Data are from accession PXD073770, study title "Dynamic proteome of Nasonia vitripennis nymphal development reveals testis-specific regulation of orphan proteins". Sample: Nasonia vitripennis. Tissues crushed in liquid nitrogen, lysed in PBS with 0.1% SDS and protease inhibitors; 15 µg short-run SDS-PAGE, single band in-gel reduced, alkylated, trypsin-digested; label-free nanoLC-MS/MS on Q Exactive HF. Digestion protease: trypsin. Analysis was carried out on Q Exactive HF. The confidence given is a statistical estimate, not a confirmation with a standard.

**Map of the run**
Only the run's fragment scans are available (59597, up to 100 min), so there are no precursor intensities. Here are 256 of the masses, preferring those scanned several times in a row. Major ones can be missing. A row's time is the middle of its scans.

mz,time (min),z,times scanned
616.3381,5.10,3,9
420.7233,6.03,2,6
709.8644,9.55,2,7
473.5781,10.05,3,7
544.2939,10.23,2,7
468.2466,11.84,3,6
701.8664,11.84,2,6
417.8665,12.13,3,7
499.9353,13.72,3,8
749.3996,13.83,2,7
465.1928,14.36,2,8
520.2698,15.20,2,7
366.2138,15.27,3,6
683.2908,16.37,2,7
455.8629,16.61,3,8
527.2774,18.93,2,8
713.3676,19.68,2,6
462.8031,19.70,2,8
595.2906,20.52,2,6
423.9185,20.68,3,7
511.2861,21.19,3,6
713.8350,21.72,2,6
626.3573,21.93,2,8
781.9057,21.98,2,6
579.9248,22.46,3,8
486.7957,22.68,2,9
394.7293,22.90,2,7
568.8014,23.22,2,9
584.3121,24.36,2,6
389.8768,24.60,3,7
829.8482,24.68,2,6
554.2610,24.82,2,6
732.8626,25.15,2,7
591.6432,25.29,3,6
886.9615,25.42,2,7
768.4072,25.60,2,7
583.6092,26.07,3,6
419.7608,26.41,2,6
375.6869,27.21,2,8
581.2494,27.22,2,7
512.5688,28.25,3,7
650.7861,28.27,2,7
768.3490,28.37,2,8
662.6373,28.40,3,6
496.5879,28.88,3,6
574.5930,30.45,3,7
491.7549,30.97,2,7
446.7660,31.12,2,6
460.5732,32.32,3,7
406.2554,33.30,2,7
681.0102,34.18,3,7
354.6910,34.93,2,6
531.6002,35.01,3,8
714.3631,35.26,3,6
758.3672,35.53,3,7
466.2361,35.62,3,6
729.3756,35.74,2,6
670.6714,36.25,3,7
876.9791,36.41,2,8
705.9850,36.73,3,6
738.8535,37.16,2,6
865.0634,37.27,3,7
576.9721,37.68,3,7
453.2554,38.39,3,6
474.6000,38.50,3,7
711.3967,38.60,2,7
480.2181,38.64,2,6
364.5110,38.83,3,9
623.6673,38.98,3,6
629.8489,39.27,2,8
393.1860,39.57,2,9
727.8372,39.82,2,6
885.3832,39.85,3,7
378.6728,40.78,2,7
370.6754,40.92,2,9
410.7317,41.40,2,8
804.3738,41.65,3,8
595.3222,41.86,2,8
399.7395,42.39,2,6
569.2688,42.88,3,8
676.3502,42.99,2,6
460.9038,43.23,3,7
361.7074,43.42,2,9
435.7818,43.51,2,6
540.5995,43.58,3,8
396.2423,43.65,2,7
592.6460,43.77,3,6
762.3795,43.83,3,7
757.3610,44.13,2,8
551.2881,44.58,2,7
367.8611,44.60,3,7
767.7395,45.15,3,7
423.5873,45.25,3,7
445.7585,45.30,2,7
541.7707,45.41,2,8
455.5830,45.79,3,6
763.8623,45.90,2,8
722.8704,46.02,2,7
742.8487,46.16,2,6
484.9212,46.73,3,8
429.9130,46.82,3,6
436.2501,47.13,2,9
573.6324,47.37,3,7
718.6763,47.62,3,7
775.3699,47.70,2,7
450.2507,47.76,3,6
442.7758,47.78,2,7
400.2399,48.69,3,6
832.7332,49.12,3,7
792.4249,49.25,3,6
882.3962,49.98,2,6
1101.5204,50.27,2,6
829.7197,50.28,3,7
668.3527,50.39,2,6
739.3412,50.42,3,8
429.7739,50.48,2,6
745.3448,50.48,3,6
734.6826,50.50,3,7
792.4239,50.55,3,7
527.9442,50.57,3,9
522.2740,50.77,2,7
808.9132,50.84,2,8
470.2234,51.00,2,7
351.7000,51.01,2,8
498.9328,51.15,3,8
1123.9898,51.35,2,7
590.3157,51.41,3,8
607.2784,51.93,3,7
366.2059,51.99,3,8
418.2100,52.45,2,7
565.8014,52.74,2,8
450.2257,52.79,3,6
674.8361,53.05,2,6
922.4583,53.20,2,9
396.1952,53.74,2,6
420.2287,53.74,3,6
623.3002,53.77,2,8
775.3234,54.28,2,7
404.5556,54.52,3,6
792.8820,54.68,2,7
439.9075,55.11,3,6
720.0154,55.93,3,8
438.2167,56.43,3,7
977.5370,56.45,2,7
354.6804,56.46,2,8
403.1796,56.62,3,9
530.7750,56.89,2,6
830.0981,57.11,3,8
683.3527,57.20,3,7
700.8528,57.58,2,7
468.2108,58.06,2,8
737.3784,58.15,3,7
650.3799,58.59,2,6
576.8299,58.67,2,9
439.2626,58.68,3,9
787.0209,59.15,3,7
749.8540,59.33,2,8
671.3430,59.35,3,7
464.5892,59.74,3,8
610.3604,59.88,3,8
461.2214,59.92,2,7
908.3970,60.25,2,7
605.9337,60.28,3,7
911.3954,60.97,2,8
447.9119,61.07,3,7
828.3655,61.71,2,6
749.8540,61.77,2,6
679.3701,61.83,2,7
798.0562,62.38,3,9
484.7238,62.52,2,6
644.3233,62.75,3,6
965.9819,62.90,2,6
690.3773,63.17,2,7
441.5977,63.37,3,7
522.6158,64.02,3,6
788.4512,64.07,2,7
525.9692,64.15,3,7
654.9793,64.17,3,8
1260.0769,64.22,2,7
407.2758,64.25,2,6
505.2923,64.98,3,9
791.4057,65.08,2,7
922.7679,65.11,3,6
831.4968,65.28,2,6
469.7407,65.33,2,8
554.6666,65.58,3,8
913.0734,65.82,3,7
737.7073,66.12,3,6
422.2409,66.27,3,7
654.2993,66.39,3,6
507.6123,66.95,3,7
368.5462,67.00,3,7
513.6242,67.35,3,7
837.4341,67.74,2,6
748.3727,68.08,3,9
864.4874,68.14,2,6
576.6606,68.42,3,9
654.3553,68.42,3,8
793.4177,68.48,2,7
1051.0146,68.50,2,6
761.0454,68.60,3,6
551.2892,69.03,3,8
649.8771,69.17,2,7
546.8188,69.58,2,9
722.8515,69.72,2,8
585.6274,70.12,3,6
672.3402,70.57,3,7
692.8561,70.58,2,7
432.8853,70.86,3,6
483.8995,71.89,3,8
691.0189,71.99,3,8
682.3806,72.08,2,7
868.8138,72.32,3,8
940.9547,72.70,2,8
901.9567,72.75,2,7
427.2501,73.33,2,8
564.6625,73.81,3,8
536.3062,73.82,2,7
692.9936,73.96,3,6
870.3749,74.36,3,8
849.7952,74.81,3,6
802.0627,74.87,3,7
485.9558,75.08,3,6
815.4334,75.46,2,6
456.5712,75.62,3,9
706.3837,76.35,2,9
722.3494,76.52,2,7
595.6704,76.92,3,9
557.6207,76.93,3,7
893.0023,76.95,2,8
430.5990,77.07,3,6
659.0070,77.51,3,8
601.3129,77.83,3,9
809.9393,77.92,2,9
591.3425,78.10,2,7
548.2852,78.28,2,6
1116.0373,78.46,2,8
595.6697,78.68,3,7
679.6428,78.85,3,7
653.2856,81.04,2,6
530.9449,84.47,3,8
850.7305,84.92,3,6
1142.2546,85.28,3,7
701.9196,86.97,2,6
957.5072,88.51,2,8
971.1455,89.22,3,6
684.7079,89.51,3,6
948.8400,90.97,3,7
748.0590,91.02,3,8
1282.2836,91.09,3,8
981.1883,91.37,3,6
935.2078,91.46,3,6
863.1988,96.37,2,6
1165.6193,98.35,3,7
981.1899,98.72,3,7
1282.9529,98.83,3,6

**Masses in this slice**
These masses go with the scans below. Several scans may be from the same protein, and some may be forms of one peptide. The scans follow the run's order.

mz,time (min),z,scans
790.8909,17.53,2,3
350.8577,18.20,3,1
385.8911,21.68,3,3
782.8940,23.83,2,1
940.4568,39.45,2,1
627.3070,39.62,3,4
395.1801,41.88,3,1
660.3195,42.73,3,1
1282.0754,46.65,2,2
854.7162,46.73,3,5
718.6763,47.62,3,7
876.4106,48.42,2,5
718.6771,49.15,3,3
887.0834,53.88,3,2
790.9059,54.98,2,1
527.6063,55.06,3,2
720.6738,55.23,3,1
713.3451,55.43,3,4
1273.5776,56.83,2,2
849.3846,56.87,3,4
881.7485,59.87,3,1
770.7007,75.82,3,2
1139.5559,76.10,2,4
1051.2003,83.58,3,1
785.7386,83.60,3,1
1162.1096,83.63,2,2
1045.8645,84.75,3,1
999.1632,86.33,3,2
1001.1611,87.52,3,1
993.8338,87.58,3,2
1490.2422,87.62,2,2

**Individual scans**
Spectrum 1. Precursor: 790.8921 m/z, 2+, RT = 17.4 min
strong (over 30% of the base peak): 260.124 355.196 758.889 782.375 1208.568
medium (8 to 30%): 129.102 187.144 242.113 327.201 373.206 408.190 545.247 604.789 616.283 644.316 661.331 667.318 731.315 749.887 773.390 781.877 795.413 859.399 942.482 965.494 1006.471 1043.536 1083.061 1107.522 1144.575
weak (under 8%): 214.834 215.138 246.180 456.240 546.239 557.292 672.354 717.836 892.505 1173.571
Proposed peptide: TGTITTFKDAHNM[+15.9949]K (almost certain)
From: Tr-type G domain-containing protein (A0A7M7G7I0)
Fragment annotation: 129.102 = y_1-H2O, 187.144 = internal TI-CO, 215.138 = internal TI, 242.113 = b_3-H2O, 260.124 = b_3, 355.196 = b_4-H2O, 373.206 = b_4, 408.190 = y_3, 456.240 = b_5-H2O, 545.247 = y_4, 557.292 = b_6-H2O, 604.789 = y_10++, 616.283 = y_5, 644.316 = b_12++, 661.331 = y_11++, 667.318 = y_6-CH4SO, 717.836 = b_13++, 731.315 = y_6, 758.889 = prec-CH4SO++, 781.877 = prec-H2O++, 782.375 = prec-NH3++, 795.413 = y_7-CH4SO, 859.399 = y_7, 942.482 = y_8-CH4SO, 965.494 = b_9, 1006.471 = y_8, 1107.522 = y_9, 1144.575 = y_10-CH4SO, 1173.571 = b_11, 1208.568 = y_10

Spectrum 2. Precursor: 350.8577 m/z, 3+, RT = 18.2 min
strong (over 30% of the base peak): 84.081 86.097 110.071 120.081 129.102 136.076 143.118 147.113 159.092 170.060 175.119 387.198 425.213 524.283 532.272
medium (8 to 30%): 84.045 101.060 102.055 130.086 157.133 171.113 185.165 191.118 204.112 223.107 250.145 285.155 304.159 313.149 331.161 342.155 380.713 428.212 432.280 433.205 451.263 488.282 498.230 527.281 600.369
Proposed peptide: KSDPVVSYR (almost certain)
From: Tr-type G domain-containing protein (A0A7M7G7I0)
Fragment annotation: 84.081 = imm K-NH3, 136.076 = imm Y, 175.119 = y_1, 313.149 = b_3-H2O, 331.161 = b_3, 425.213 = y_3, 428.212 = b_4, 524.283 = y_4, 527.281 = b_5

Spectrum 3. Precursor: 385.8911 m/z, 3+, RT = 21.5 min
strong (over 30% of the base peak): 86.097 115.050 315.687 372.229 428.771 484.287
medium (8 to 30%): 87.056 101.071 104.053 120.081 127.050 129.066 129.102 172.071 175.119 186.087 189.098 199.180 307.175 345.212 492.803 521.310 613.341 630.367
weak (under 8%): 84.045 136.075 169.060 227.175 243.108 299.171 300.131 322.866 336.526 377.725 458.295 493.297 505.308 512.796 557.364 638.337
Proposed peptide: GGGQIIPTTRR (almost certain)
From: Tr-type G domain-containing protein (A0A7M7G7I0)
Fragment annotation: 84.045 = imm Q-NH3, 86.097 = imm L/I, 87.056 = a_2, 101.071 = imm Q, 115.050 = b_2, 172.071 = b_3, 175.119 = y_1, 186.087 = internal GQ, 199.180 = internal II-CO, 227.175 = internal II, 243.108 = internal GGQ, 299.171 = internal GQI, 300.131 = b_4, 307.175 = y_5-NH3++, 315.687 = y_5++, 372.229 = y_6++, 428.771 = y_7++, 484.287 = y_8-NH3++, 492.803 = y_8++, 512.796 = y_9-NH3++, 521.310 = y_9++, 613.341 = y_5-NH3, 630.367 = y_5

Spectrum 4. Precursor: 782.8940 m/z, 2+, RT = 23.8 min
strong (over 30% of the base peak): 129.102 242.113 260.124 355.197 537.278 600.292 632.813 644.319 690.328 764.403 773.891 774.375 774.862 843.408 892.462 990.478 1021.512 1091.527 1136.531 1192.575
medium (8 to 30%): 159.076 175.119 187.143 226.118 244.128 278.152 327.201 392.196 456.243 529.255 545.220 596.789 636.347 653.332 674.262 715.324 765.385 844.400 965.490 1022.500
Relative to scan 1, the neutral mass is about 16.00 Da lighter. Shared peaks include that scan's b_3, b_9 and b_12++. Shifted by that mass: scan 1's y_3 to 392.196, y_4 to 529.255, y_5 to 600.292, y_6 to 715.324, y_7 to 843.408.
Proposed peptide: TGTITTFKDAHNMK (almost certain)
From: Tr-type G domain-containing protein (A0A7M7G7I0)
Fragment annotation: 129.102 = y_1-H2O, 159.076 = b_2, 242.113 = b_3-H2O, 244.128 = internal KD, 260.124 = b_3, 278.152 = y_2, 355.197 = b_4-H2O, 392.196 = y_3, 456.243 = b_5-H2O, 529.255 = y_4, 596.789 = y_10++, 600.292 = y_5, 644.319 = b_12++, 653.332 = y_11++, 715.324 = y_6, 773.891 = prec-H2O++, 774.375 = prec-NH3++, 843.408 = y_7, 965.490 = b_9, 990.478 = y_8, 1091.527 = y_9, 1192.575 = y_10
Probable second peptide in the scan: GEDKDEQQVSQFR (2+), giving 175.119 = y_1, 537.278 = y_4, 545.220 = b_5, 636.347 = y_5, 674.262 = b_6, 764.403 = y_6, 892.462 = y_7, 1136.531 = y_9

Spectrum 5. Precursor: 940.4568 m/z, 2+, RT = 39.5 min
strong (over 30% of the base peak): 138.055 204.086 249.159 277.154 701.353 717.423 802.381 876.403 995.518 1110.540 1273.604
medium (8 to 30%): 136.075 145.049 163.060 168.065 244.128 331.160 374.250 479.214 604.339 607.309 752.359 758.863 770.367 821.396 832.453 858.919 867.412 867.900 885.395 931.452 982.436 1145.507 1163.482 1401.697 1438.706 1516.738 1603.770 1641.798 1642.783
Proposed peptide: YLSDKYDYDITEARK (almost certain)
From: Tr-type G domain-containing protein (A0A7M7G7I0)
Fragment annotation: 136.075 = imm Y, 244.128 = internal DK, 249.159 = a_2, 277.154 = b_2, 331.160 = internal SDK, 374.250 = y_3, 479.214 = b_4, 604.339 = y_5, 607.309 = b_5, 701.353 = y_11++, 717.423 = y_6, 752.359 = b_6-H2O, 758.863 = y_12++, 770.367 = b_6, 802.381 = y_13++, 832.453 = y_7, 858.919 = y_14++, 867.412 = b_14++, 885.395 = b_7, 931.452 = prec-H2O++, 995.518 = y_8, 1110.540 = y_9, 1163.482 = b_9, 1273.604 = y_10, 1401.697 = y_11, 1516.738 = y_12, 1603.770 = y_13

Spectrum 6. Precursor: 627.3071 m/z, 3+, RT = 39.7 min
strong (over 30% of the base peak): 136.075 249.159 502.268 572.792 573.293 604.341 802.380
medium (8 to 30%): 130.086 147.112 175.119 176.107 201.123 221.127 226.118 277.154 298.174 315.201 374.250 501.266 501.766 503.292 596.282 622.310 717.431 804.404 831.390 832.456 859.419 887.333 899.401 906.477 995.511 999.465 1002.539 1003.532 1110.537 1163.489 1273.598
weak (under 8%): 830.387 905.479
Same neutral mass as scan 5, at another charge and at about the same time. Shared peaks include scan 5's y_3, y_5, y_6, y_7, y_8, y_9, y_10 and y_13++.
Proposed peptide: YLSDKYDYDITEARK (almost certain)
From: Tr-type G domain-containing protein (A0A7M7G7I0)
Fragment annotation: 130.086 = y_1-NH3, 136.075 = imm Y, 147.112 = y_1, 201.123 = internal LS, 249.159 = a_2, 277.154 = b_2, 374.250 = y_3, 503.292 = y_4, 604.341 = y_5, 717.431 = y_6, 802.380 = y_13++, 832.456 = y_7, 995.511 = y_8, 1110.537 = y_9, 1163.489 = b_9, 1273.598 = y_10

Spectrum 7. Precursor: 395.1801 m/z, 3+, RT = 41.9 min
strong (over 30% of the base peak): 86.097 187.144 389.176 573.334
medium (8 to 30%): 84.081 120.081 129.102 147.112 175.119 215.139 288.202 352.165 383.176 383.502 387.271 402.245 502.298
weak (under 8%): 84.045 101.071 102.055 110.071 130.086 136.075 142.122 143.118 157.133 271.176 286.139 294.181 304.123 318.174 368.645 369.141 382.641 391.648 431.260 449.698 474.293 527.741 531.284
Proposed peptide: EGVLSEENLR, carrying a calcium ion in place of two protons (+37.947 Da) at an undetermined site (more likely than not)
From: Tr-type G domain-containing protein (A0A7M7G7I0), if the peptide is right
Fragment annotation: 84.045 = imm E-H2O, 86.097 = imm L/I, 102.055 = a_1, 175.119 = y_1, 271.176 = y_2-NH3, 286.139 = b_3, 288.202 = y_2, 352.165 = y_9+++, 389.176 = prec-H2O+++, 402.245 = y_3, 449.698 = y_7++, 527.741 = y_9++, 531.284 = y_4

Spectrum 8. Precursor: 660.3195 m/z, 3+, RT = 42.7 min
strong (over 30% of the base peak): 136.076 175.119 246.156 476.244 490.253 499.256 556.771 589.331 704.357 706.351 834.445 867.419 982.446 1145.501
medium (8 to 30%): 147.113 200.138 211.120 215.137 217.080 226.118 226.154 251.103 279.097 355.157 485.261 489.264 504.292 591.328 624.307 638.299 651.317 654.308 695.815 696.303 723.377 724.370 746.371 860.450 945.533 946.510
Proposed peptide: ARYLSDKYDYDITEAR (almost certain)
From: Tr-type G domain-containing protein (A0A7M7G7I0)
Fragment annotation: 136.076 = imm Y, 175.119 = y_1, 211.120 = b_2-NH3, 215.137 = internal IT, 246.156 = y_2, 251.103 = internal YD-CO, 279.097 = internal YD, 476.244 = y_4, 490.253 = b_8-H2O++, 499.256 = b_8++, 504.292 = b_4, 556.771 = b_9++, 589.331 = y_5, 591.328 = b_5, 638.299 = b_10++, 695.815 = b_11++, 704.357 = y_6, 706.351 = b_6, 834.445 = b_7, 867.419 = y_7, 982.446 = y_8, 1145.501 = y_9

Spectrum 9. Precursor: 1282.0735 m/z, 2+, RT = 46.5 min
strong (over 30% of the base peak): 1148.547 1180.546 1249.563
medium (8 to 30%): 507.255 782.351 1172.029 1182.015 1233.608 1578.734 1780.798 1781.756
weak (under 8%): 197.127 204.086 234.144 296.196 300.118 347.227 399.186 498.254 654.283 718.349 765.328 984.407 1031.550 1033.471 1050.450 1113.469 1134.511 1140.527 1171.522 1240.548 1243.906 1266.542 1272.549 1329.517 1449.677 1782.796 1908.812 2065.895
Proposed peptide: SDPVVSYRETVSEESDQM[+15.9949]C[+57.0215]LSK isolated at M+1 (almost certain)
From: Tr-type G domain-containing protein (A0A7M7G7I0)
Fragment annotation: 197.127 = internal PV, 234.144 = y_2, 296.196 = internal PVV, 300.118 = b_3, 347.227 = y_3, 399.186 = b_4, 498.254 = b_5, 507.255 = y_4, 654.283 = y_5, 718.349 = y_6-CH4SO, 765.328 = y_13++, 782.351 = y_6, 984.407 = y_8, 1113.469 = y_9, 1171.522 = y_20-H2O++, 1172.029 = y_20-NH3++, 1180.546 = y_20++, 1233.608 = b_11, 1249.563 = prec-CH4SO++, 1272.549 = prec-H2O++, 1329.517 = y_11, 1449.677 = b_13, 1578.734 = b_14, 1780.798 = b_16, 1908.812 = b_17

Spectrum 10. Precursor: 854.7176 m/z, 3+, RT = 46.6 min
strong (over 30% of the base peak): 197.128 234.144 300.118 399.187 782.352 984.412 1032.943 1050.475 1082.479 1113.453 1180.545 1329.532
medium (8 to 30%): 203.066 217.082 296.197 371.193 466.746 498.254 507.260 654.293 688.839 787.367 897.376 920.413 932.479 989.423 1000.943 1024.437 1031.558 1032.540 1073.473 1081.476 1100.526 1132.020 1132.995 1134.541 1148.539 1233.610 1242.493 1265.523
Proposed peptide: SDPVVSYRETVSEESDQM[+15.9949]C[+57.0215]LSK (almost certain)
From: Tr-type G domain-containing protein (A0A7M7G7I0)
Fragment annotation: 197.128 = internal PV, 203.066 = b_2, 217.082 = internal SE, 234.144 = y_2, 296.197 = internal PVV, 300.118 = b_3, 371.193 = a_4, 399.187 = b_4, 498.254 = b_5, 507.260 = y_4, 654.293 = y_5, 782.352 = y_6, 787.367 = y_20+++, 897.376 = y_7, 920.413 = y_8-CH4SO, 984.412 = y_8, 989.423 = y_16++, 1000.943 = y_17-CH4SO++, 1024.437 = y_17-NH3++, 1032.943 = y_17++, 1050.475 = y_18-CH4SO++, 1073.473 = y_18-H2O++, 1082.479 = y_18++, 1113.453 = y_9, 1132.020 = y_19++, 1134.541 = b_10, 1148.539 = y_20-CH4SO++, 1180.545 = y_20++, 1233.610 = b_11, 1242.493 = y_10, 1265.523 = y_11-CH4SO, 1329.532 = y_11

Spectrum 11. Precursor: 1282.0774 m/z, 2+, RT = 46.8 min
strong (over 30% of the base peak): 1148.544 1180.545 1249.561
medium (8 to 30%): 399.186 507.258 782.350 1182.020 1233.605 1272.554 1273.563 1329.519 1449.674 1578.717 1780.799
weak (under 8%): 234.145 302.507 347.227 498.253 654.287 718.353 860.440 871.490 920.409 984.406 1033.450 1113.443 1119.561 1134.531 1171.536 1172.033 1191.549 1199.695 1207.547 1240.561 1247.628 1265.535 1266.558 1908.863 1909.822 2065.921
Proposed peptide: SDPVVSYRETVSEESDQM[+15.9949]C[+57.0215]LSK isolated at M+1 (almost certain)
From: Tr-type G domain-containing protein (A0A7M7G7I0)
Fragment annotation: 234.145 = y_2, 347.227 = y_3, 399.186 = b_4, 498.253 = b_5, 507.258 = y_4, 654.287 = y_5, 718.353 = y_6-CH4SO, 782.350 = y_6, 920.409 = y_8-CH4SO, 984.406 = y_8, 1113.443 = y_9, 1134.531 = b_10, 1171.536 = y_20-H2O++, 1172.033 = y_20-NH3++, 1180.545 = y_20++, 1233.605 = b_11, 1249.561 = prec-CH4SO++, 1272.554 = prec-H2O++, 1329.519 = y_11, 1449.674 = b_13, 1578.717 = b_14, 1780.799 = b_16, 1908.863 = b_17

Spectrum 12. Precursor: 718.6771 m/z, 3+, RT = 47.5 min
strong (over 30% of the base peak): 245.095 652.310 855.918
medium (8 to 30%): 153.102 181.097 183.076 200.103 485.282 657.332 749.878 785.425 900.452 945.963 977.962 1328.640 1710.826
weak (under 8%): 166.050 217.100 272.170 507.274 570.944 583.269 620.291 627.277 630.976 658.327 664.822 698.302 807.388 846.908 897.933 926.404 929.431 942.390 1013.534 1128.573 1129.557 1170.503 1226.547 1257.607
Proposed peptide: AQPM[+15.9949]PDGLAEDIDKGDVNPR (almost certain)
From: Tr-type G domain-containing protein (A0A7M7G7I0)
Fragment annotation: 183.076 = b_2-NH3, 200.103 = b_2, 217.100 = internal PM[+15.9949]-CO, 245.095 = internal PM[+15.9949], 272.170 = y_2, 485.282 = y_4, 507.274 = y_9++, 583.269 = internal PDGLAE, 627.277 = internal PM[+15.9949]PDGL, 652.310 = y_18+++, 657.332 = y_6, 664.822 = y_12++, 749.878 = y_14++, 785.425 = y_7, 807.388 = y_15++, 846.908 = y_16-H2O++, 855.918 = y_16++, 900.452 = y_8, 929.431 = y_17++, 945.963 = y_18-CH4SO++, 977.962 = y_18++, 1013.534 = y_9, 1128.573 = y_10, 1257.607 = y_11, 1328.640 = y_12, 1710.826 = y_16

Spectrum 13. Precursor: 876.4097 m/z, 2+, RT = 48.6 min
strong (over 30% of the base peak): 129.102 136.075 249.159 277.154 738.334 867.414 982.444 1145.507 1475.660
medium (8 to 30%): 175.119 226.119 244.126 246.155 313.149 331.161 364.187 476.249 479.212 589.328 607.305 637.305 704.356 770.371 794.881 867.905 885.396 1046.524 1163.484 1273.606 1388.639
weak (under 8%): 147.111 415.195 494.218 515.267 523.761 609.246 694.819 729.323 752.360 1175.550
Compared with scan 5, the neutral mass is about 128.09 Da lighter. The peaks in common include scan 5's b_2, b_4, b_5, b_6, b_7 and b_9. Shifted by that mass: that scan's y_3 to 246.155 (y_2 here), y_5 to 476.249 (y_4 here), y_6 to 589.328 (y_5 here), y_7 to 704.356 (y_6 here), y_8 to 867.414 (y_7 here).
Proposed peptide: YLSDKYDYDITEAR (almost certain)
From: Tr-type G domain-containing protein (A0A7M7G7I0)
Fragment annotation: 136.075 = imm Y, 175.119 = y_1, 244.126 = internal DK, 246.155 = y_2, 249.159 = a_2, 277.154 = b_2, 313.149 = internal SDK-H2O, 331.161 = internal SDK, 364.187 = b_3, 476.249 = y_4, 479.212 = b_4, 589.328 = y_5, 607.305 = b_5, 637.305 = y_10++, 694.819 = y_11++, 704.356 = y_6, 729.323 = y_12-H2O++, 738.334 = y_12++, 752.360 = b_6-H2O, 770.371 = b_6, 794.881 = y_13++, 867.414 = y_7, 885.396 = b_7, 982.444 = y_8, 1145.507 = y_9, 1163.484 = b_9, 1273.606 = y_10, 1388.639 = y_11, 1475.660 = y_12

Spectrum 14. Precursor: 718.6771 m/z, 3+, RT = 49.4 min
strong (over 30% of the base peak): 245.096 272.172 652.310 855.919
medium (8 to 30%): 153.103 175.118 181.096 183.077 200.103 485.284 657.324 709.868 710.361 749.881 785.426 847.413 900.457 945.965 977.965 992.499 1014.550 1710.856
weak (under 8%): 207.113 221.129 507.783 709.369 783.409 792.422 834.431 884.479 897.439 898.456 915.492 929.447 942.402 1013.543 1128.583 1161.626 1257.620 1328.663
Same precursor as scan 12, but 2 min later. Shared peaks include scan 12's y_11, y_12, y_14++, y_16, y_16++, y_17++, y_18++ and y_18+++.
Proposed peptide: AQPM[+15.9949]PDGLAEDIDKGDVNPR (almost certain)
From: Tr-type G domain-containing protein (A0A7M7G7I0)
Fragment annotation: 175.118 = y_1, 183.077 = b_2-NH3, 200.103 = b_2, 245.096 = internal PM[+15.9949], 272.172 = y_2, 485.284 = y_4, 652.310 = y_18+++, 657.324 = y_6, 749.881 = y_14++, 785.426 = y_7, 847.413 = y_16-NH3++, 855.919 = y_16++, 897.439 = y_17-CH4SO++, 900.457 = y_8, 929.447 = y_17++, 945.965 = y_18-CH4SO++, 977.965 = y_18++, 1013.543 = y_9, 1128.583 = y_10, 1257.620 = y_11, 1328.663 = y_12, 1710.856 = y_16

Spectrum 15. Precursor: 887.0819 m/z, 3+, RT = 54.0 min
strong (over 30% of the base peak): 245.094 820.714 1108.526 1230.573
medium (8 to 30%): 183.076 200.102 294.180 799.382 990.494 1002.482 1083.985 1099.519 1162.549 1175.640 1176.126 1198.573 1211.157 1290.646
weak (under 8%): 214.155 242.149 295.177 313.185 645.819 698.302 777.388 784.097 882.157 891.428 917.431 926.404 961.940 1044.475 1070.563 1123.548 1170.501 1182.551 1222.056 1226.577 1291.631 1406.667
Relative to scan 12, this peptide measures about 505.21 Da heavier. Recurring here: scan 12's b_2. Moved by the same mass, divided by the ion's charge: scan 12's y_2 to 777.388 (y_6 here), y_4 to 990.494 (y_8 here), y_6 to 1162.549 (y_10 here), y_7 to 1290.646 (y_11 here), y_12++ to 917.431 (y_16++ here).
Proposed peptide: AQPM[+15.9949]PDGLAEDIDKGDVNPRDDFK (highly likely)
From: Tr-type G domain-containing protein (A0A7M7G7I0)
Fragment annotation: 183.076 = b_2-NH3, 200.102 = b_2, 242.149 = internal GLA, 245.094 = internal PM[+15.9949], 294.180 = y_2, 645.819 = y_11++, 777.388 = y_6, 820.714 = y_22+++, 891.428 = y_7, 917.431 = y_16++, 990.494 = y_8, 1002.482 = y_18++, 1099.519 = y_20-H2O++, 1108.526 = y_20++, 1162.549 = y_10, 1198.573 = y_22-CH4SO++, 1222.056 = y_22-NH3++, 1230.573 = y_22++, 1290.646 = y_11

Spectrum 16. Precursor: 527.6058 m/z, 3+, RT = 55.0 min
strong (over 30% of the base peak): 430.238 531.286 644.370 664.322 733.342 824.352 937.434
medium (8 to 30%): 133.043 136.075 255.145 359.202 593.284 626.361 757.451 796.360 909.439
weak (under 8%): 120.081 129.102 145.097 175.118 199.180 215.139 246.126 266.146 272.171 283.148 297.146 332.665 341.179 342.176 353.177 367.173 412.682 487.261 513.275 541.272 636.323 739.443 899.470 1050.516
Proposed peptide: RC[+57.0215]LYAC[+57.0215]LLTASPR (almost certain)
From: Tr-type G domain-containing protein (A0A7M7G7I0)
Fragment annotation: 133.043 = imm C(cam), 136.075 = imm Y, 175.118 = y_1, 215.139 = internal LT, 255.145 = y_2-NH3, 266.146 = y_5++, 272.171 = y_2, 297.146 = b_4++, 332.665 = b_5++, 342.176 = y_3-NH3, 359.202 = y_3, 412.682 = b_6++, 430.238 = y_4, 513.275 = y_5-H2O, 531.286 = y_5, 593.284 = b_4, 626.361 = y_6-H2O, 636.323 = a_5, 644.370 = y_6, 664.322 = b_5, 739.443 = y_7-H2O, 757.451 = y_7, 796.360 = a_6, 824.352 = b_6, 899.470 = y_8-H2O, 909.439 = a_7, 937.434 = b_7, 1050.516 = b_8

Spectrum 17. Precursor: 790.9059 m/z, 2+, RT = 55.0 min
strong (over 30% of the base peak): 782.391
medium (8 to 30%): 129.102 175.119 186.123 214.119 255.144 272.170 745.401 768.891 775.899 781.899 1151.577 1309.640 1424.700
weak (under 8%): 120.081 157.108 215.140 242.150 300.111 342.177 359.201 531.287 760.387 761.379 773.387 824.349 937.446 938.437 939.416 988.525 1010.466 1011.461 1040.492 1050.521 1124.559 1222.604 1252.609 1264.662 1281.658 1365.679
Same neutral mass as scan 16, in a different charge state and at about the same time. Recurring here: that scan's b_6, b_7, b_8, y_1, y_2, y_3 and y_5.
Proposed peptide: RC[+57.0215]LYAC[+57.0215]LLTASPR (almost certain)
From: Tr-type G domain-containing protein (A0A7M7G7I0)
Fragment annotation: 157.108 = y_1-H2O, 175.119 = y_1, 215.140 = internal LT, 255.144 = y_2-NH3, 272.170 = y_2, 300.111 = b_2-NH3, 342.177 = y_3-NH3, 359.201 = y_3, 531.287 = y_5, 781.899 = prec-H2O++, 782.391 = prec-NH3++, 824.349 = b_6, 937.446 = b_7, 988.525 = y_9, 1050.521 = b_8, 1151.577 = b_9, 1222.604 = b_10, 1264.662 = y_11, 1309.640 = b_11, 1424.700 = y_12

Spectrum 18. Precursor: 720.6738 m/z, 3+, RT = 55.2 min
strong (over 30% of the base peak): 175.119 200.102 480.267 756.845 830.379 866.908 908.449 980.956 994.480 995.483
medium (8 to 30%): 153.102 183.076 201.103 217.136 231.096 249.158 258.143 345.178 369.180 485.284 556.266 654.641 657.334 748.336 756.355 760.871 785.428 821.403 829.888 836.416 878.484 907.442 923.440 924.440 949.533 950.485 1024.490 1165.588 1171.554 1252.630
Proposed peptide: AQPMPDGLAEDIDKGDVNPR, carrying a sodium ion in place of a proton (+21.982 Da) at an undetermined site (about even)
From: Tr-type G domain-containing protein (A0A7M7G7I0), if the peptide is right
Fragment annotation: 175.119 = y_1, 183.076 = b_2-NH3, 200.102 = b_2, 485.284 = y_4, 657.334 = y_6, 760.871 = y_14++, 785.428 = y_7, 866.908 = y_16++, 980.956 = y_18++

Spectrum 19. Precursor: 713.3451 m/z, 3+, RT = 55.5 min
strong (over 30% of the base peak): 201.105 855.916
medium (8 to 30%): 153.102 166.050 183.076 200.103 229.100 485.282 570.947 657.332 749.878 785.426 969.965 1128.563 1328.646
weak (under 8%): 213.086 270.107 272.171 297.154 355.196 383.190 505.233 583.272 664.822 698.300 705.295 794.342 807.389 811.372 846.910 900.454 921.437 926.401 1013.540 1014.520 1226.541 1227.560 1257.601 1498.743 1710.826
Compared with scan 12, the neutral mass is about 16.00 Da lighter. Recurring here: scan 12's y_10, y_11, y_12, y_12++, y_14++, y_15++, y_16 and y_16++. Shifted by that mass, divided by the ion's charge: scan 12's y_17++ to 921.437, y_18++ to 969.965.
Proposed peptide: AQPMPDGLAEDIDKGDVNPR (almost certain)
From: Tr-type G domain-containing protein (A0A7M7G7I0)
Fragment annotation: 183.076 = b_2-NH3, 200.103 = b_2, 201.105 = internal PM-CO, 213.086 = internal PD, 229.100 = internal PM, 270.107 = internal PDG, 272.171 = y_2, 297.154 = b_3, 383.190 = internal PDGL, 485.282 = y_4, 583.272 = internal PDGLAE, 657.332 = y_6, 664.822 = y_12++, 749.878 = y_14++, 785.426 = y_7, 807.389 = y_15++, 846.910 = y_16-H2O++, 855.916 = y_16++, 900.454 = y_8, 921.437 = y_17++, 969.965 = y_18++, 1013.540 = y_9, 1128.563 = y_10, 1257.601 = y_11, 1328.646 = y_12, 1498.743 = y_14, 1710.826 = y_16

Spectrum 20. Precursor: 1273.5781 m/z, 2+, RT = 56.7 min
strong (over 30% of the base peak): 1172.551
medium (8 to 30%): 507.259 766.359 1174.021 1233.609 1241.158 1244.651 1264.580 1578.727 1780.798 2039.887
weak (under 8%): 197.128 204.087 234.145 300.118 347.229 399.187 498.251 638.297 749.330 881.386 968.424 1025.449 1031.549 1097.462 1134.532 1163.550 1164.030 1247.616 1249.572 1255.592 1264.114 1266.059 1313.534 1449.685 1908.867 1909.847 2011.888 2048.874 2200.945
Relative to scan 10, the neutral mass is about 15.99 Da lighter. Shared peaks include that scan's b_3, b_4, b_5, b_10, b_11, y_2 and y_4. Moved by the same mass: that scan's y_5 to 638.297, y_6 to 766.359, y_7 to 881.386, y_8 to 968.424, y_9 to 1097.462.
Proposed peptide: SDPVVSYRETVSEESDQMC[+57.0215]LSK (almost certain)
From: Tr-type G domain-containing protein (A0A7M7G7I0)
Fragment annotation: 197.128 = internal PV, 234.145 = y_2, 300.118 = b_3, 347.229 = y_3, 399.187 = b_4, 498.251 = b_5, 507.259 = y_4, 638.297 = y_5, 749.330 = y_6-NH3, 766.359 = y_6, 881.386 = y_7, 968.424 = y_8, 1097.462 = y_9, 1134.532 = b_10, 1164.030 = y_20-NH3++, 1172.551 = y_20++, 1233.609 = b_11, 1313.534 = y_11, 1449.685 = b_13, 1578.727 = b_14, 1780.798 = b_16, 2011.888 = a_18, 2039.887 = b_18, 2048.874 = y_17

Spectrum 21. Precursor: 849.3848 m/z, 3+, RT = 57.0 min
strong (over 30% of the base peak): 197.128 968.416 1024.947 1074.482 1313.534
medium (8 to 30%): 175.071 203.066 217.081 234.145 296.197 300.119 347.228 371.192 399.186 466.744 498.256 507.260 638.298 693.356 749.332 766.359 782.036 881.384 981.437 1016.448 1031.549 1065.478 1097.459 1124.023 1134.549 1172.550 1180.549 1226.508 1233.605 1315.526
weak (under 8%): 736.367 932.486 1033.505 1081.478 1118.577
The same neutral mass as scan 20, in a different charge state and at about the same time. Recurring here: that scan's y_4, y_5, y_6, y_7, y_8, y_9, y_11 and y_20++.
Proposed peptide: SDPVVSYRETVSEESDQMC[+57.0215]LSK (almost certain)
From: Tr-type G domain-containing protein (A0A7M7G7I0)
Fragment annotation: 175.071 = a_2, 197.128 = internal PV, 203.066 = b_2, 217.081 = internal SE, 234.145 = y_2, 296.197 = internal PVV, 300.119 = b_3, 347.228 = y_3, 371.192 = a_4, 399.186 = b_4, 498.256 = b_5, 507.260 = y_4, 638.298 = y_5, 749.332 = y_6-NH3, 766.359 = y_6, 782.036 = y_20+++, 881.384 = y_7, 968.416 = y_8, 981.437 = y_16++, 1024.947 = y_17++, 1065.478 = y_18-H2O++, 1074.482 = y_18++, 1097.459 = y_9, 1124.023 = y_19++, 1134.549 = b_10, 1172.550 = y_20++, 1226.508 = y_10, 1233.605 = b_11, 1313.534 = y_11

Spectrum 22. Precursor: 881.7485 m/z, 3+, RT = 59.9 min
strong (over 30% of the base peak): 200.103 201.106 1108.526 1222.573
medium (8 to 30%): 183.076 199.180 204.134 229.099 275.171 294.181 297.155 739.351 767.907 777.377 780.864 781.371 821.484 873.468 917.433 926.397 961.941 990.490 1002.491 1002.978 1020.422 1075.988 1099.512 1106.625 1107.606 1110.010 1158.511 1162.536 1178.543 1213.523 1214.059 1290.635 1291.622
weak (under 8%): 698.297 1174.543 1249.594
Relative to scan 15, the neutral mass is about 16.00 Da lighter. Shared peaks include scan 15's b_2, y_2, y_8, y_10, y_11, y_16++, y_18++ and y_20++. Shifted by that mass, divided by the ion's charge: scan 15's y_22++ to 1222.573.
Proposed peptide: AQPMPDGLAEDIDKGDVNPRDDFK (highly likely)
From: Tr-type G domain-containing protein (A0A7M7G7I0)
Fragment annotation: 183.076 = b_2-NH3, 200.103 = b_2, 201.106 = internal PM-CO, 229.099 = internal PM, 294.181 = y_2, 297.155 = b_3, 917.433 = y_16++, 990.490 = y_8, 1002.491 = y_18++, 1099.512 = y_20-H2O++, 1108.526 = y_20++, 1162.536 = y_10, 1214.059 = y_22-NH3++, 1222.573 = y_22++, 1290.635 = y_11

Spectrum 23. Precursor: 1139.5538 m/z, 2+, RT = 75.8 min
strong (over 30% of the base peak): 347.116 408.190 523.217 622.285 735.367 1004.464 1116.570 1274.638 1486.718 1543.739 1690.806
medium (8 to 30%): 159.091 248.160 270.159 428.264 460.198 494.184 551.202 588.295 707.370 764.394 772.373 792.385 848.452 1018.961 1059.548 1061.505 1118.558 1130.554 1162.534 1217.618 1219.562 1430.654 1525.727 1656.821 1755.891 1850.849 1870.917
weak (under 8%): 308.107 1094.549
Proposed peptide: KIWC[+57.0215]FGPDGTGPNILVDC[+57.0215]TK (almost certain)
From: Tr-type G domain-containing protein (A0A7M7G7I0)
Fragment annotation: 159.091 = imm W, 248.160 = y_2, 308.107 = internal C[+57.0215]F, 347.116 = internal WC[+57.0215], 408.190 = y_3, 428.264 = b_3, 460.198 = internal IWC[+57.0215], 494.184 = internal WC[+57.0215]F, 523.217 = y_4, 551.202 = internal WC[+57.0215]FG, 588.295 = b_4, 622.285 = y_5, 707.370 = a_5, 735.367 = b_5, 764.394 = a_6, 772.373 = b_14++, 792.385 = b_6, 848.452 = y_7, 1004.464 = b_8, 1018.961 = y_18++, 1059.548 = y_9, 1116.570 = y_10, 1130.554 = prec-H2O++, 1162.534 = b_10, 1217.618 = y_11, 1219.562 = b_11, 1274.638 = y_12, 1430.654 = b_13, 1486.718 = y_14, 1525.727 = b_14-H2O, 1543.739 = b_14, 1656.821 = b_15, 1690.806 = y_16, 1755.891 = b_16, 1850.849 = y_17, 1870.917 = b_17

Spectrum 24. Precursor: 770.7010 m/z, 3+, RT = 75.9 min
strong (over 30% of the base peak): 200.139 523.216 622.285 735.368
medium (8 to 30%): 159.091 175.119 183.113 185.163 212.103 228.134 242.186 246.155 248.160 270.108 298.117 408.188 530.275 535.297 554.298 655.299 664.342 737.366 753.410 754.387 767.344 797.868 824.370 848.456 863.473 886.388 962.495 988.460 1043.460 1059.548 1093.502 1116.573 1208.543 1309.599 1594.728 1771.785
Compared with scan 23, this peptide measures about 31.99 Da heavier. Recurring here: that scan's y_2, y_3, y_4, y_5, y_7, y_9 and y_10. Shifted by that mass: scan 23's b_6 to 824.370.
Proposed peptide: KIW[+31.9898]C[+57.0215]FGPDGTGPNILVDC[+57.0215]TK (highly likely)
From: Tr-type G domain-containing protein (A0A7M7G7I0)
Fragment annotation: 159.091 = imm W, 200.139 = internal NI-CO, 212.103 = internal PN, 228.134 = internal NI, 242.186 = b_2, 248.160 = y_2, 270.108 = internal GPD, 408.188 = y_3, 523.216 = y_4, 530.275 = y_9++, 622.285 = y_5, 735.368 = y_6, 824.370 = b_6, 848.456 = y_7, 962.495 = y_8, 1059.548 = y_9, 1116.573 = y_10

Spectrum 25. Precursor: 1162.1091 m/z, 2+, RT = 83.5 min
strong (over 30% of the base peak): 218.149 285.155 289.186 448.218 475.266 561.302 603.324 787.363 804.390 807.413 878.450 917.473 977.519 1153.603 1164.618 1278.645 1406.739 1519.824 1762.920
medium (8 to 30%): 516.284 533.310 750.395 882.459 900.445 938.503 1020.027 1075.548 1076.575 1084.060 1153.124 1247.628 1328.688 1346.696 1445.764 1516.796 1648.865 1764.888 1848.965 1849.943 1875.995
Proposed peptide: GVQYLNEIKDSVVAGFQWAAK (almost certain)
From: Tr-type G domain-containing protein (A0A7M7G7I0)
Fragment annotation: 218.149 = y_2, 285.155 = b_3, 289.186 = y_3, 448.218 = b_4, 475.266 = y_4, 533.310 = a_5, 561.302 = b_5, 603.324 = y_5, 750.395 = y_6, 787.363 = b_7-NH3, 804.390 = b_7, 807.413 = y_7, 878.450 = y_8, 900.445 = b_8-NH3, 917.473 = b_8, 938.503 = y_17++, 977.519 = y_9, 1020.027 = y_18++, 1075.548 = y_19-NH3++, 1084.060 = y_19++, 1153.603 = prec-NH3++, 1247.628 = b_11, 1278.645 = y_12, 1328.688 = b_12-H2O, 1346.696 = b_12, 1406.739 = y_13, 1445.764 = b_13, 1516.796 = b_14, 1519.824 = y_14, 1648.865 = y_15, 1762.920 = y_16, 1875.995 = y_17

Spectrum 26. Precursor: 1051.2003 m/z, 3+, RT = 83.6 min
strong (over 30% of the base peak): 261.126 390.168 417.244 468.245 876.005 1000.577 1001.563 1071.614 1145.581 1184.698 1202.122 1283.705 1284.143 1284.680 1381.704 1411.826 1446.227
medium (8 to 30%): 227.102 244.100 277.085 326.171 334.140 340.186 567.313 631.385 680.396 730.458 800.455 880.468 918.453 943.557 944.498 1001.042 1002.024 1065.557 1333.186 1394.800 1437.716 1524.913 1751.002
Proposed peptide: LM[+15.9949]EPVYLC[+57.0215]EIQC[+57.0215]PEVAVGGIYGVLNRR (highly likely)
From: Tr-type G domain-containing protein (A0A7M7G7I0)
Fragment annotation: 261.126 = b_2, 326.171 = b_3-CH4SO, 390.168 = b_3, 800.455 = y_15++, 880.468 = y_16++, 944.498 = y_17++, 1001.042 = y_18++, 1065.557 = y_19++, 1145.581 = y_20++, 1202.122 = y_21++, 1333.186 = y_23++, 1381.704 = y_24++, 1437.716 = y_25-NH3++, 1446.227 = y_25++
Probable second peptide in the scan: STYPELQVIAGNVVTIAQAK (2+), giving 417.244 = y_4, 918.453 = b_8, 943.557 = y_9, 1000.577 = y_10, 1071.614 = y_11, 1184.698 = y_12, 1411.826 = y_14, 1524.913 = y_15, 1751.002 = y_17

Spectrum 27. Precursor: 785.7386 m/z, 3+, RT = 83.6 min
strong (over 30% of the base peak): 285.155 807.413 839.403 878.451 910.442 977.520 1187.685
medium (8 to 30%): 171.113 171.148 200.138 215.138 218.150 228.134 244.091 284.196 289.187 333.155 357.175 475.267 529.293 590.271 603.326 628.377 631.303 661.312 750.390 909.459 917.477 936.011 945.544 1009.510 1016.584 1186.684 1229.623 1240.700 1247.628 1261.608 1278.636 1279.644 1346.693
Proposed peptide: unknown

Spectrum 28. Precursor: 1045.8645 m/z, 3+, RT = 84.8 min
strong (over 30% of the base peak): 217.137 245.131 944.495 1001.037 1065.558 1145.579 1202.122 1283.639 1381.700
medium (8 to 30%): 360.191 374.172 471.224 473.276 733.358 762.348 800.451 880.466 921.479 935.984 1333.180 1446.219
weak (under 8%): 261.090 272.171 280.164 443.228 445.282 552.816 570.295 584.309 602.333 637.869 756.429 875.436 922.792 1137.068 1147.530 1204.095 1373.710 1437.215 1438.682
Compared with scan 26, the neutral mass is about 16.01 Da lighter. Shared peaks include that scan's y_17++, y_18++, y_19++, y_20++, y_21++, y_23++, y_24++ and y_25++.
Proposed peptide: LMEPVYLC[+57.0215]EIQC[+57.0215]PEVAVGGIYGVLNRR (almost certain)
From: Tr-type G domain-containing protein (A0A7M7G7I0)
Fragment annotation: 217.137 = a_2, 245.131 = b_2, 261.090 = internal ME, 360.191 = internal PVY, 374.172 = b_3, 443.228 = a_4, 471.224 = b_4, 473.276 = internal PVYL, 552.816 = y_10++, 570.295 = b_5, 637.869 = y_12++, 733.358 = b_6, 762.348 = internal PVYLC[+57.0215]E, 800.451 = y_15++, 880.466 = y_16++, 921.479 = y_24+++, 935.984 = y_17-NH3++, 944.495 = y_17++, 1001.037 = y_18++, 1065.558 = y_19++, 1137.068 = y_20-NH3++, 1145.579 = y_20++, 1202.122 = y_21++, 1283.639 = y_22++, 1333.180 = y_23++, 1381.700 = y_24++, 1437.215 = y_25-H2O++, 1446.219 = y_25++

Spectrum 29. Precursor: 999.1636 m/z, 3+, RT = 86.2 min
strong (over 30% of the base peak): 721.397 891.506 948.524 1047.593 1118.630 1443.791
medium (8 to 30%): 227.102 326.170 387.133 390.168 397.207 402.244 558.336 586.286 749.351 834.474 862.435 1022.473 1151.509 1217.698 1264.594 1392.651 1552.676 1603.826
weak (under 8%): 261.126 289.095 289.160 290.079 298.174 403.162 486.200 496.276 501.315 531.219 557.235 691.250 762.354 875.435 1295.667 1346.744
Proposed peptide: LM[+15.9949]EPVYLC[+57.0215]EIQC[+57.0215]PEVAVGGIYGVLNR (almost certain)
From: Tr-type G domain-containing protein (A0A7M7G7I0)
Fragment annotation: 227.102 = internal EP, 261.126 = b_2, 289.095 = internal QC[+57.0215], 289.160 = y_2, 290.079 = internal C[+57.0215]E, 326.170 = b_3-CH4SO, 387.133 = internal C[+57.0215]PE, 390.168 = b_3, 397.207 = internal PEVA, 402.244 = y_3, 403.162 = internal LC[+57.0215]E, 486.200 = internal C[+57.0215]PEV, 496.276 = internal PEVAV, 501.315 = y_4, 531.219 = internal C[+57.0215]EIQ, 558.336 = y_5, 586.286 = b_5, 721.397 = y_6, 749.351 = b_6, 834.474 = y_7, 862.435 = b_7, 891.506 = y_8, 948.524 = y_9, 1022.473 = b_8, 1047.593 = y_10, 1118.630 = y_11, 1151.509 = b_9, 1217.698 = y_12, 1264.594 = b_10, 1346.744 = y_13, 1392.651 = b_11, 1443.791 = y_14, 1552.676 = b_12, 1603.826 = y_15

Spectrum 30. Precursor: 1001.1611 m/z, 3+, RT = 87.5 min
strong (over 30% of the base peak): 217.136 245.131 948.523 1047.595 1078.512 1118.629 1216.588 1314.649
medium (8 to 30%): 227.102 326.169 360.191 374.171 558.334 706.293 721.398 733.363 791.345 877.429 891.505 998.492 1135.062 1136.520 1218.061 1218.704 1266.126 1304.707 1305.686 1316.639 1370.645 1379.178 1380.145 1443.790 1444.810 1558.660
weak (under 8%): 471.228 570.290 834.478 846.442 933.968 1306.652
Proposed peptide: no reliable match

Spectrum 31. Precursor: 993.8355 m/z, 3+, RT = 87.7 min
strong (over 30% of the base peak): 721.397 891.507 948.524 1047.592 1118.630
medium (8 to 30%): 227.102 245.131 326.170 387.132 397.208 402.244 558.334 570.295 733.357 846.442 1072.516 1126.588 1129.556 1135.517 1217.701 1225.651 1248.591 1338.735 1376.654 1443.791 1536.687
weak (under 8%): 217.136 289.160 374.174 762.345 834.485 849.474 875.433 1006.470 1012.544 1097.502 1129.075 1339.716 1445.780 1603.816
Relative to scan 29, the neutral mass is about 15.98 Da lighter. Recurring here: that scan's y_7, y_8, y_9, y_10, y_11, y_12, y_14 and y_15. Moved by the same mass: scan 29's b_3 to 374.174, b_5 to 570.295, b_6 to 733.357, b_7 to 846.442, b_8 to 1006.470.
Proposed peptide: LMEPVYLC[+57.0215]EIQC[+57.0215]PEVAVGGIYGVLNR (almost certain)
From: Tr-type G domain-containing protein (A0A7M7G7I0)
Fragment annotation: 217.136 = a_2, 227.102 = internal EP, 245.131 = b_2, 289.160 = y_2, 326.170 = internal EPV, 374.174 = b_3, 387.132 = internal C[+57.0215]PE, 397.208 = internal PEVA, 402.244 = y_3, 558.334 = y_5, 570.295 = b_5, 721.397 = y_6, 733.357 = b_6, 762.345 = internal PVYLC[+57.0215]E, 834.485 = y_7, 846.442 = b_7, 891.507 = y_8, 948.524 = y_9, 1006.470 = b_8, 1047.592 = y_10, 1118.630 = y_11, 1135.517 = b_9, 1217.701 = y_12, 1248.591 = b_10, 1376.654 = b_11, 1443.791 = y_14, 1536.687 = b_12, 1603.816 = y_15
Probable second peptide in the scan: STNGDTFLGGEDFDNALVNYLANEFKK (3+), giving 1012.544 = y_8, 1126.588 = y_9, 1225.651 = y_10, 1338.735 = y_11

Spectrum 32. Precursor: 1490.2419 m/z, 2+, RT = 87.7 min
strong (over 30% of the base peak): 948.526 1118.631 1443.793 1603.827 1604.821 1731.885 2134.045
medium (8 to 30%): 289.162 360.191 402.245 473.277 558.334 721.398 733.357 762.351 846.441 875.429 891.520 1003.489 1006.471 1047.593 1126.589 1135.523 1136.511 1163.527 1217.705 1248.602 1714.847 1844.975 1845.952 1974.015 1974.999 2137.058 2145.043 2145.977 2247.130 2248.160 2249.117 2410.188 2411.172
The same neutral mass as scan 31, at another charge and at about the same time. Recurring here: scan 31's y_5, y_6, y_9, y_10, y_11, y_12, y_14 and y_15.
Proposed peptide: LMEPVYLC[+57.0215]EIQC[+57.0215]PEVAVGGIYGVLNR (almost certain)
From: Tr-type G domain-containing protein (A0A7M7G7I0)
Fragment annotation: 289.162 = y_2, 360.191 = internal PVY, 402.245 = y_3, 473.277 = internal PVYL, 558.334 = y_5, 721.398 = y_6, 733.357 = b_6, 762.351 = internal PVYLC[+57.0215]E, 846.441 = b_7, 948.526 = y_9, 1006.471 = b_8, 1047.593 = y_10, 1118.631 = y_11, 1135.523 = b_9, 1217.705 = y_12, 1248.602 = b_10, 1443.793 = y_14, 1603.827 = y_15, 1604.821 = y_15 iso1, 1714.847 = y_16-NH3, 1731.885 = y_16, 1844.975 = y_17, 1974.015 = y_18, 2134.045 = y_19, 2145.977 = b_19, 2247.130 = y_20, 2410.188 = y_21, 2411.172 = y_21 iso1

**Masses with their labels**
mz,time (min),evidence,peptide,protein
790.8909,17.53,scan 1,TGTITTFKDAHNM[+15.9949]K,Tr-type G domain-containing protein (A0A7M7G7I0)
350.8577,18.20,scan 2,KSDPVVSYR,Tr-type G domain-containing protein (A0A7M7G7I0)
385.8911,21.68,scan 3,GGGQIIPTTRR,Tr-type G domain-containing protein (A0A7M7G7I0)
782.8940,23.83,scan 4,TGTITTFKDAHNMK,Tr-type G domain-containing protein (A0A7M7G7I0)
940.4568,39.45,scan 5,YLSDKYDYDITEARK,Tr-type G domain-containing protein (A0A7M7G7I0)
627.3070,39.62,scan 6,YLSDKYDYDITEARK,Tr-type G domain-containing protein (A0A7M7G7I0)
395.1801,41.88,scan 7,"EGVLSEENLR, carrying a calcium ion in place of two protons (+37.947 Da) at an undetermined site (uncertain)","Tr-type G domain-containing protein (A0A7M7G7I0), if the peptide is right"
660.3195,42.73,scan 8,ARYLSDKYDYDITEAR,Tr-type G domain-containing protein (A0A7M7G7I0)
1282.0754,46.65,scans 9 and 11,SDPVVSYRETVSEESDQM[+15.9949]C[+57.0215]LSK isolated at M+1,Tr-type G domain-containing protein (A0A7M7G7I0)
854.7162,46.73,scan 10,SDPVVSYRETVSEESDQM[+15.9949]C[+57.0215]LSK,Tr-type G domain-containing protein (A0A7M7G7I0)
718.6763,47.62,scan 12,AQPM[+15.9949]PDGLAEDIDKGDVNPR,Tr-type G domain-containing protein (A0A7M7G7I0)
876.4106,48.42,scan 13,YLSDKYDYDITEAR,Tr-type G domain-containing protein (A0A7M7G7I0)
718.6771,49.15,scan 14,AQPM[+15.9949]PDGLAEDIDKGDVNPR,Tr-type G domain-containing protein (A0A7M7G7I0)
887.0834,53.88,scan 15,AQPM[+15.9949]PDGLAEDIDKGDVNPRDDFK,Tr-type G domain-containing protein (A0A7M7G7I0)
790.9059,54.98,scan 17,RC[+57.0215]LYAC[+57.0215]LLTASPR,Tr-type G domain-containing protein (A0A7M7G7I0)
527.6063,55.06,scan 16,RC[+57.0215]LYAC[+57.0215]LLTASPR,Tr-type G domain-containing protein (A0A7M7G7I0)
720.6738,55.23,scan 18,"AQPMPDGLAEDIDKGDVNPR plus a sodium ion in place of a proton (+21.982 Da), site not determined (only a guess)","Tr-type G domain-containing protein (A0A7M7G7I0), if the peptide is right"
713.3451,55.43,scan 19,AQPMPDGLAEDIDKGDVNPR,Tr-type G domain-containing protein (A0A7M7G7I0)
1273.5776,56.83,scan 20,SDPVVSYRETVSEESDQMC[+57.0215]LSK,Tr-type G domain-containing protein (A0A7M7G7I0)
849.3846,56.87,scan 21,SDPVVSYRETVSEESDQMC[+57.0215]LSK,Tr-type G domain-containing protein (A0A7M7G7I0)
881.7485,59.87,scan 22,AQPMPDGLAEDIDKGDVNPRDDFK,Tr-type G domain-containing protein (A0A7M7G7I0)
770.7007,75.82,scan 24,KIW[+31.9898]C[+57.0215]FGPDGTGPNILVDC[+57.0215]TK,Tr-type G domain-containing protein (A0A7M7G7I0)
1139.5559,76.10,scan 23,KIWC[+57.0215]FGPDGTGPNILVDC[+57.0215]TK,Tr-type G domain-containing protein (A0A7M7G7I0)
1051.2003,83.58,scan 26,LM[+15.9949]EPVYLC[+57.0215]EIQC[+57.0215]PEVAVGGIYGVLNRR,Tr-type G domain-containing protein (A0A7M7G7I0)
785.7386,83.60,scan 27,not assigned,-
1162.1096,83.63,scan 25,GVQYLNEIKDSVVAGFQWAAK,Tr-type G domain-containing protein (A0A7M7G7I0)
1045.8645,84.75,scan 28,LMEPVYLC[+57.0215]EIQC[+57.0215]PEVAVGGIYGVLNRR,Tr-type G domain-containing protein (A0A7M7G7I0)
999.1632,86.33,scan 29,LM[+15.9949]EPVYLC[+57.0215]EIQC[+57.0215]PEVAVGGIYGVLNR,Tr-type G domain-containing protein (A0A7M7G7I0)
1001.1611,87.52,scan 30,not assigned,-
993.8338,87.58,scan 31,LMEPVYLC[+57.0215]EIQC[+57.0215]PEVAVGGIYGVLNR,Tr-type G domain-containing protein (A0A7M7G7I0)
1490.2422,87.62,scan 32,LMEPVYLC[+57.0215]EIQC[+57.0215]PEVAVGGIYGVLNR,Tr-type G domain-containing protein (A0A7M7G7I0)

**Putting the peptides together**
- Scans 1, 2, 3, 4, 5, 6, 8, 9, 10, 11, 12, 13, 14, 15, 16, 17, 19, 20, 21, 22, 23, 24, 25, 26, 28, 29, 31 and 32: 14 peptides of Tr-type G domain-containing protein (A0A7M7G7I0). These scans cover residues 468-481, 558-580, 592-615, 618-674 and 703-752 of its 844 residues. Scans 7 and 18 may belong here too.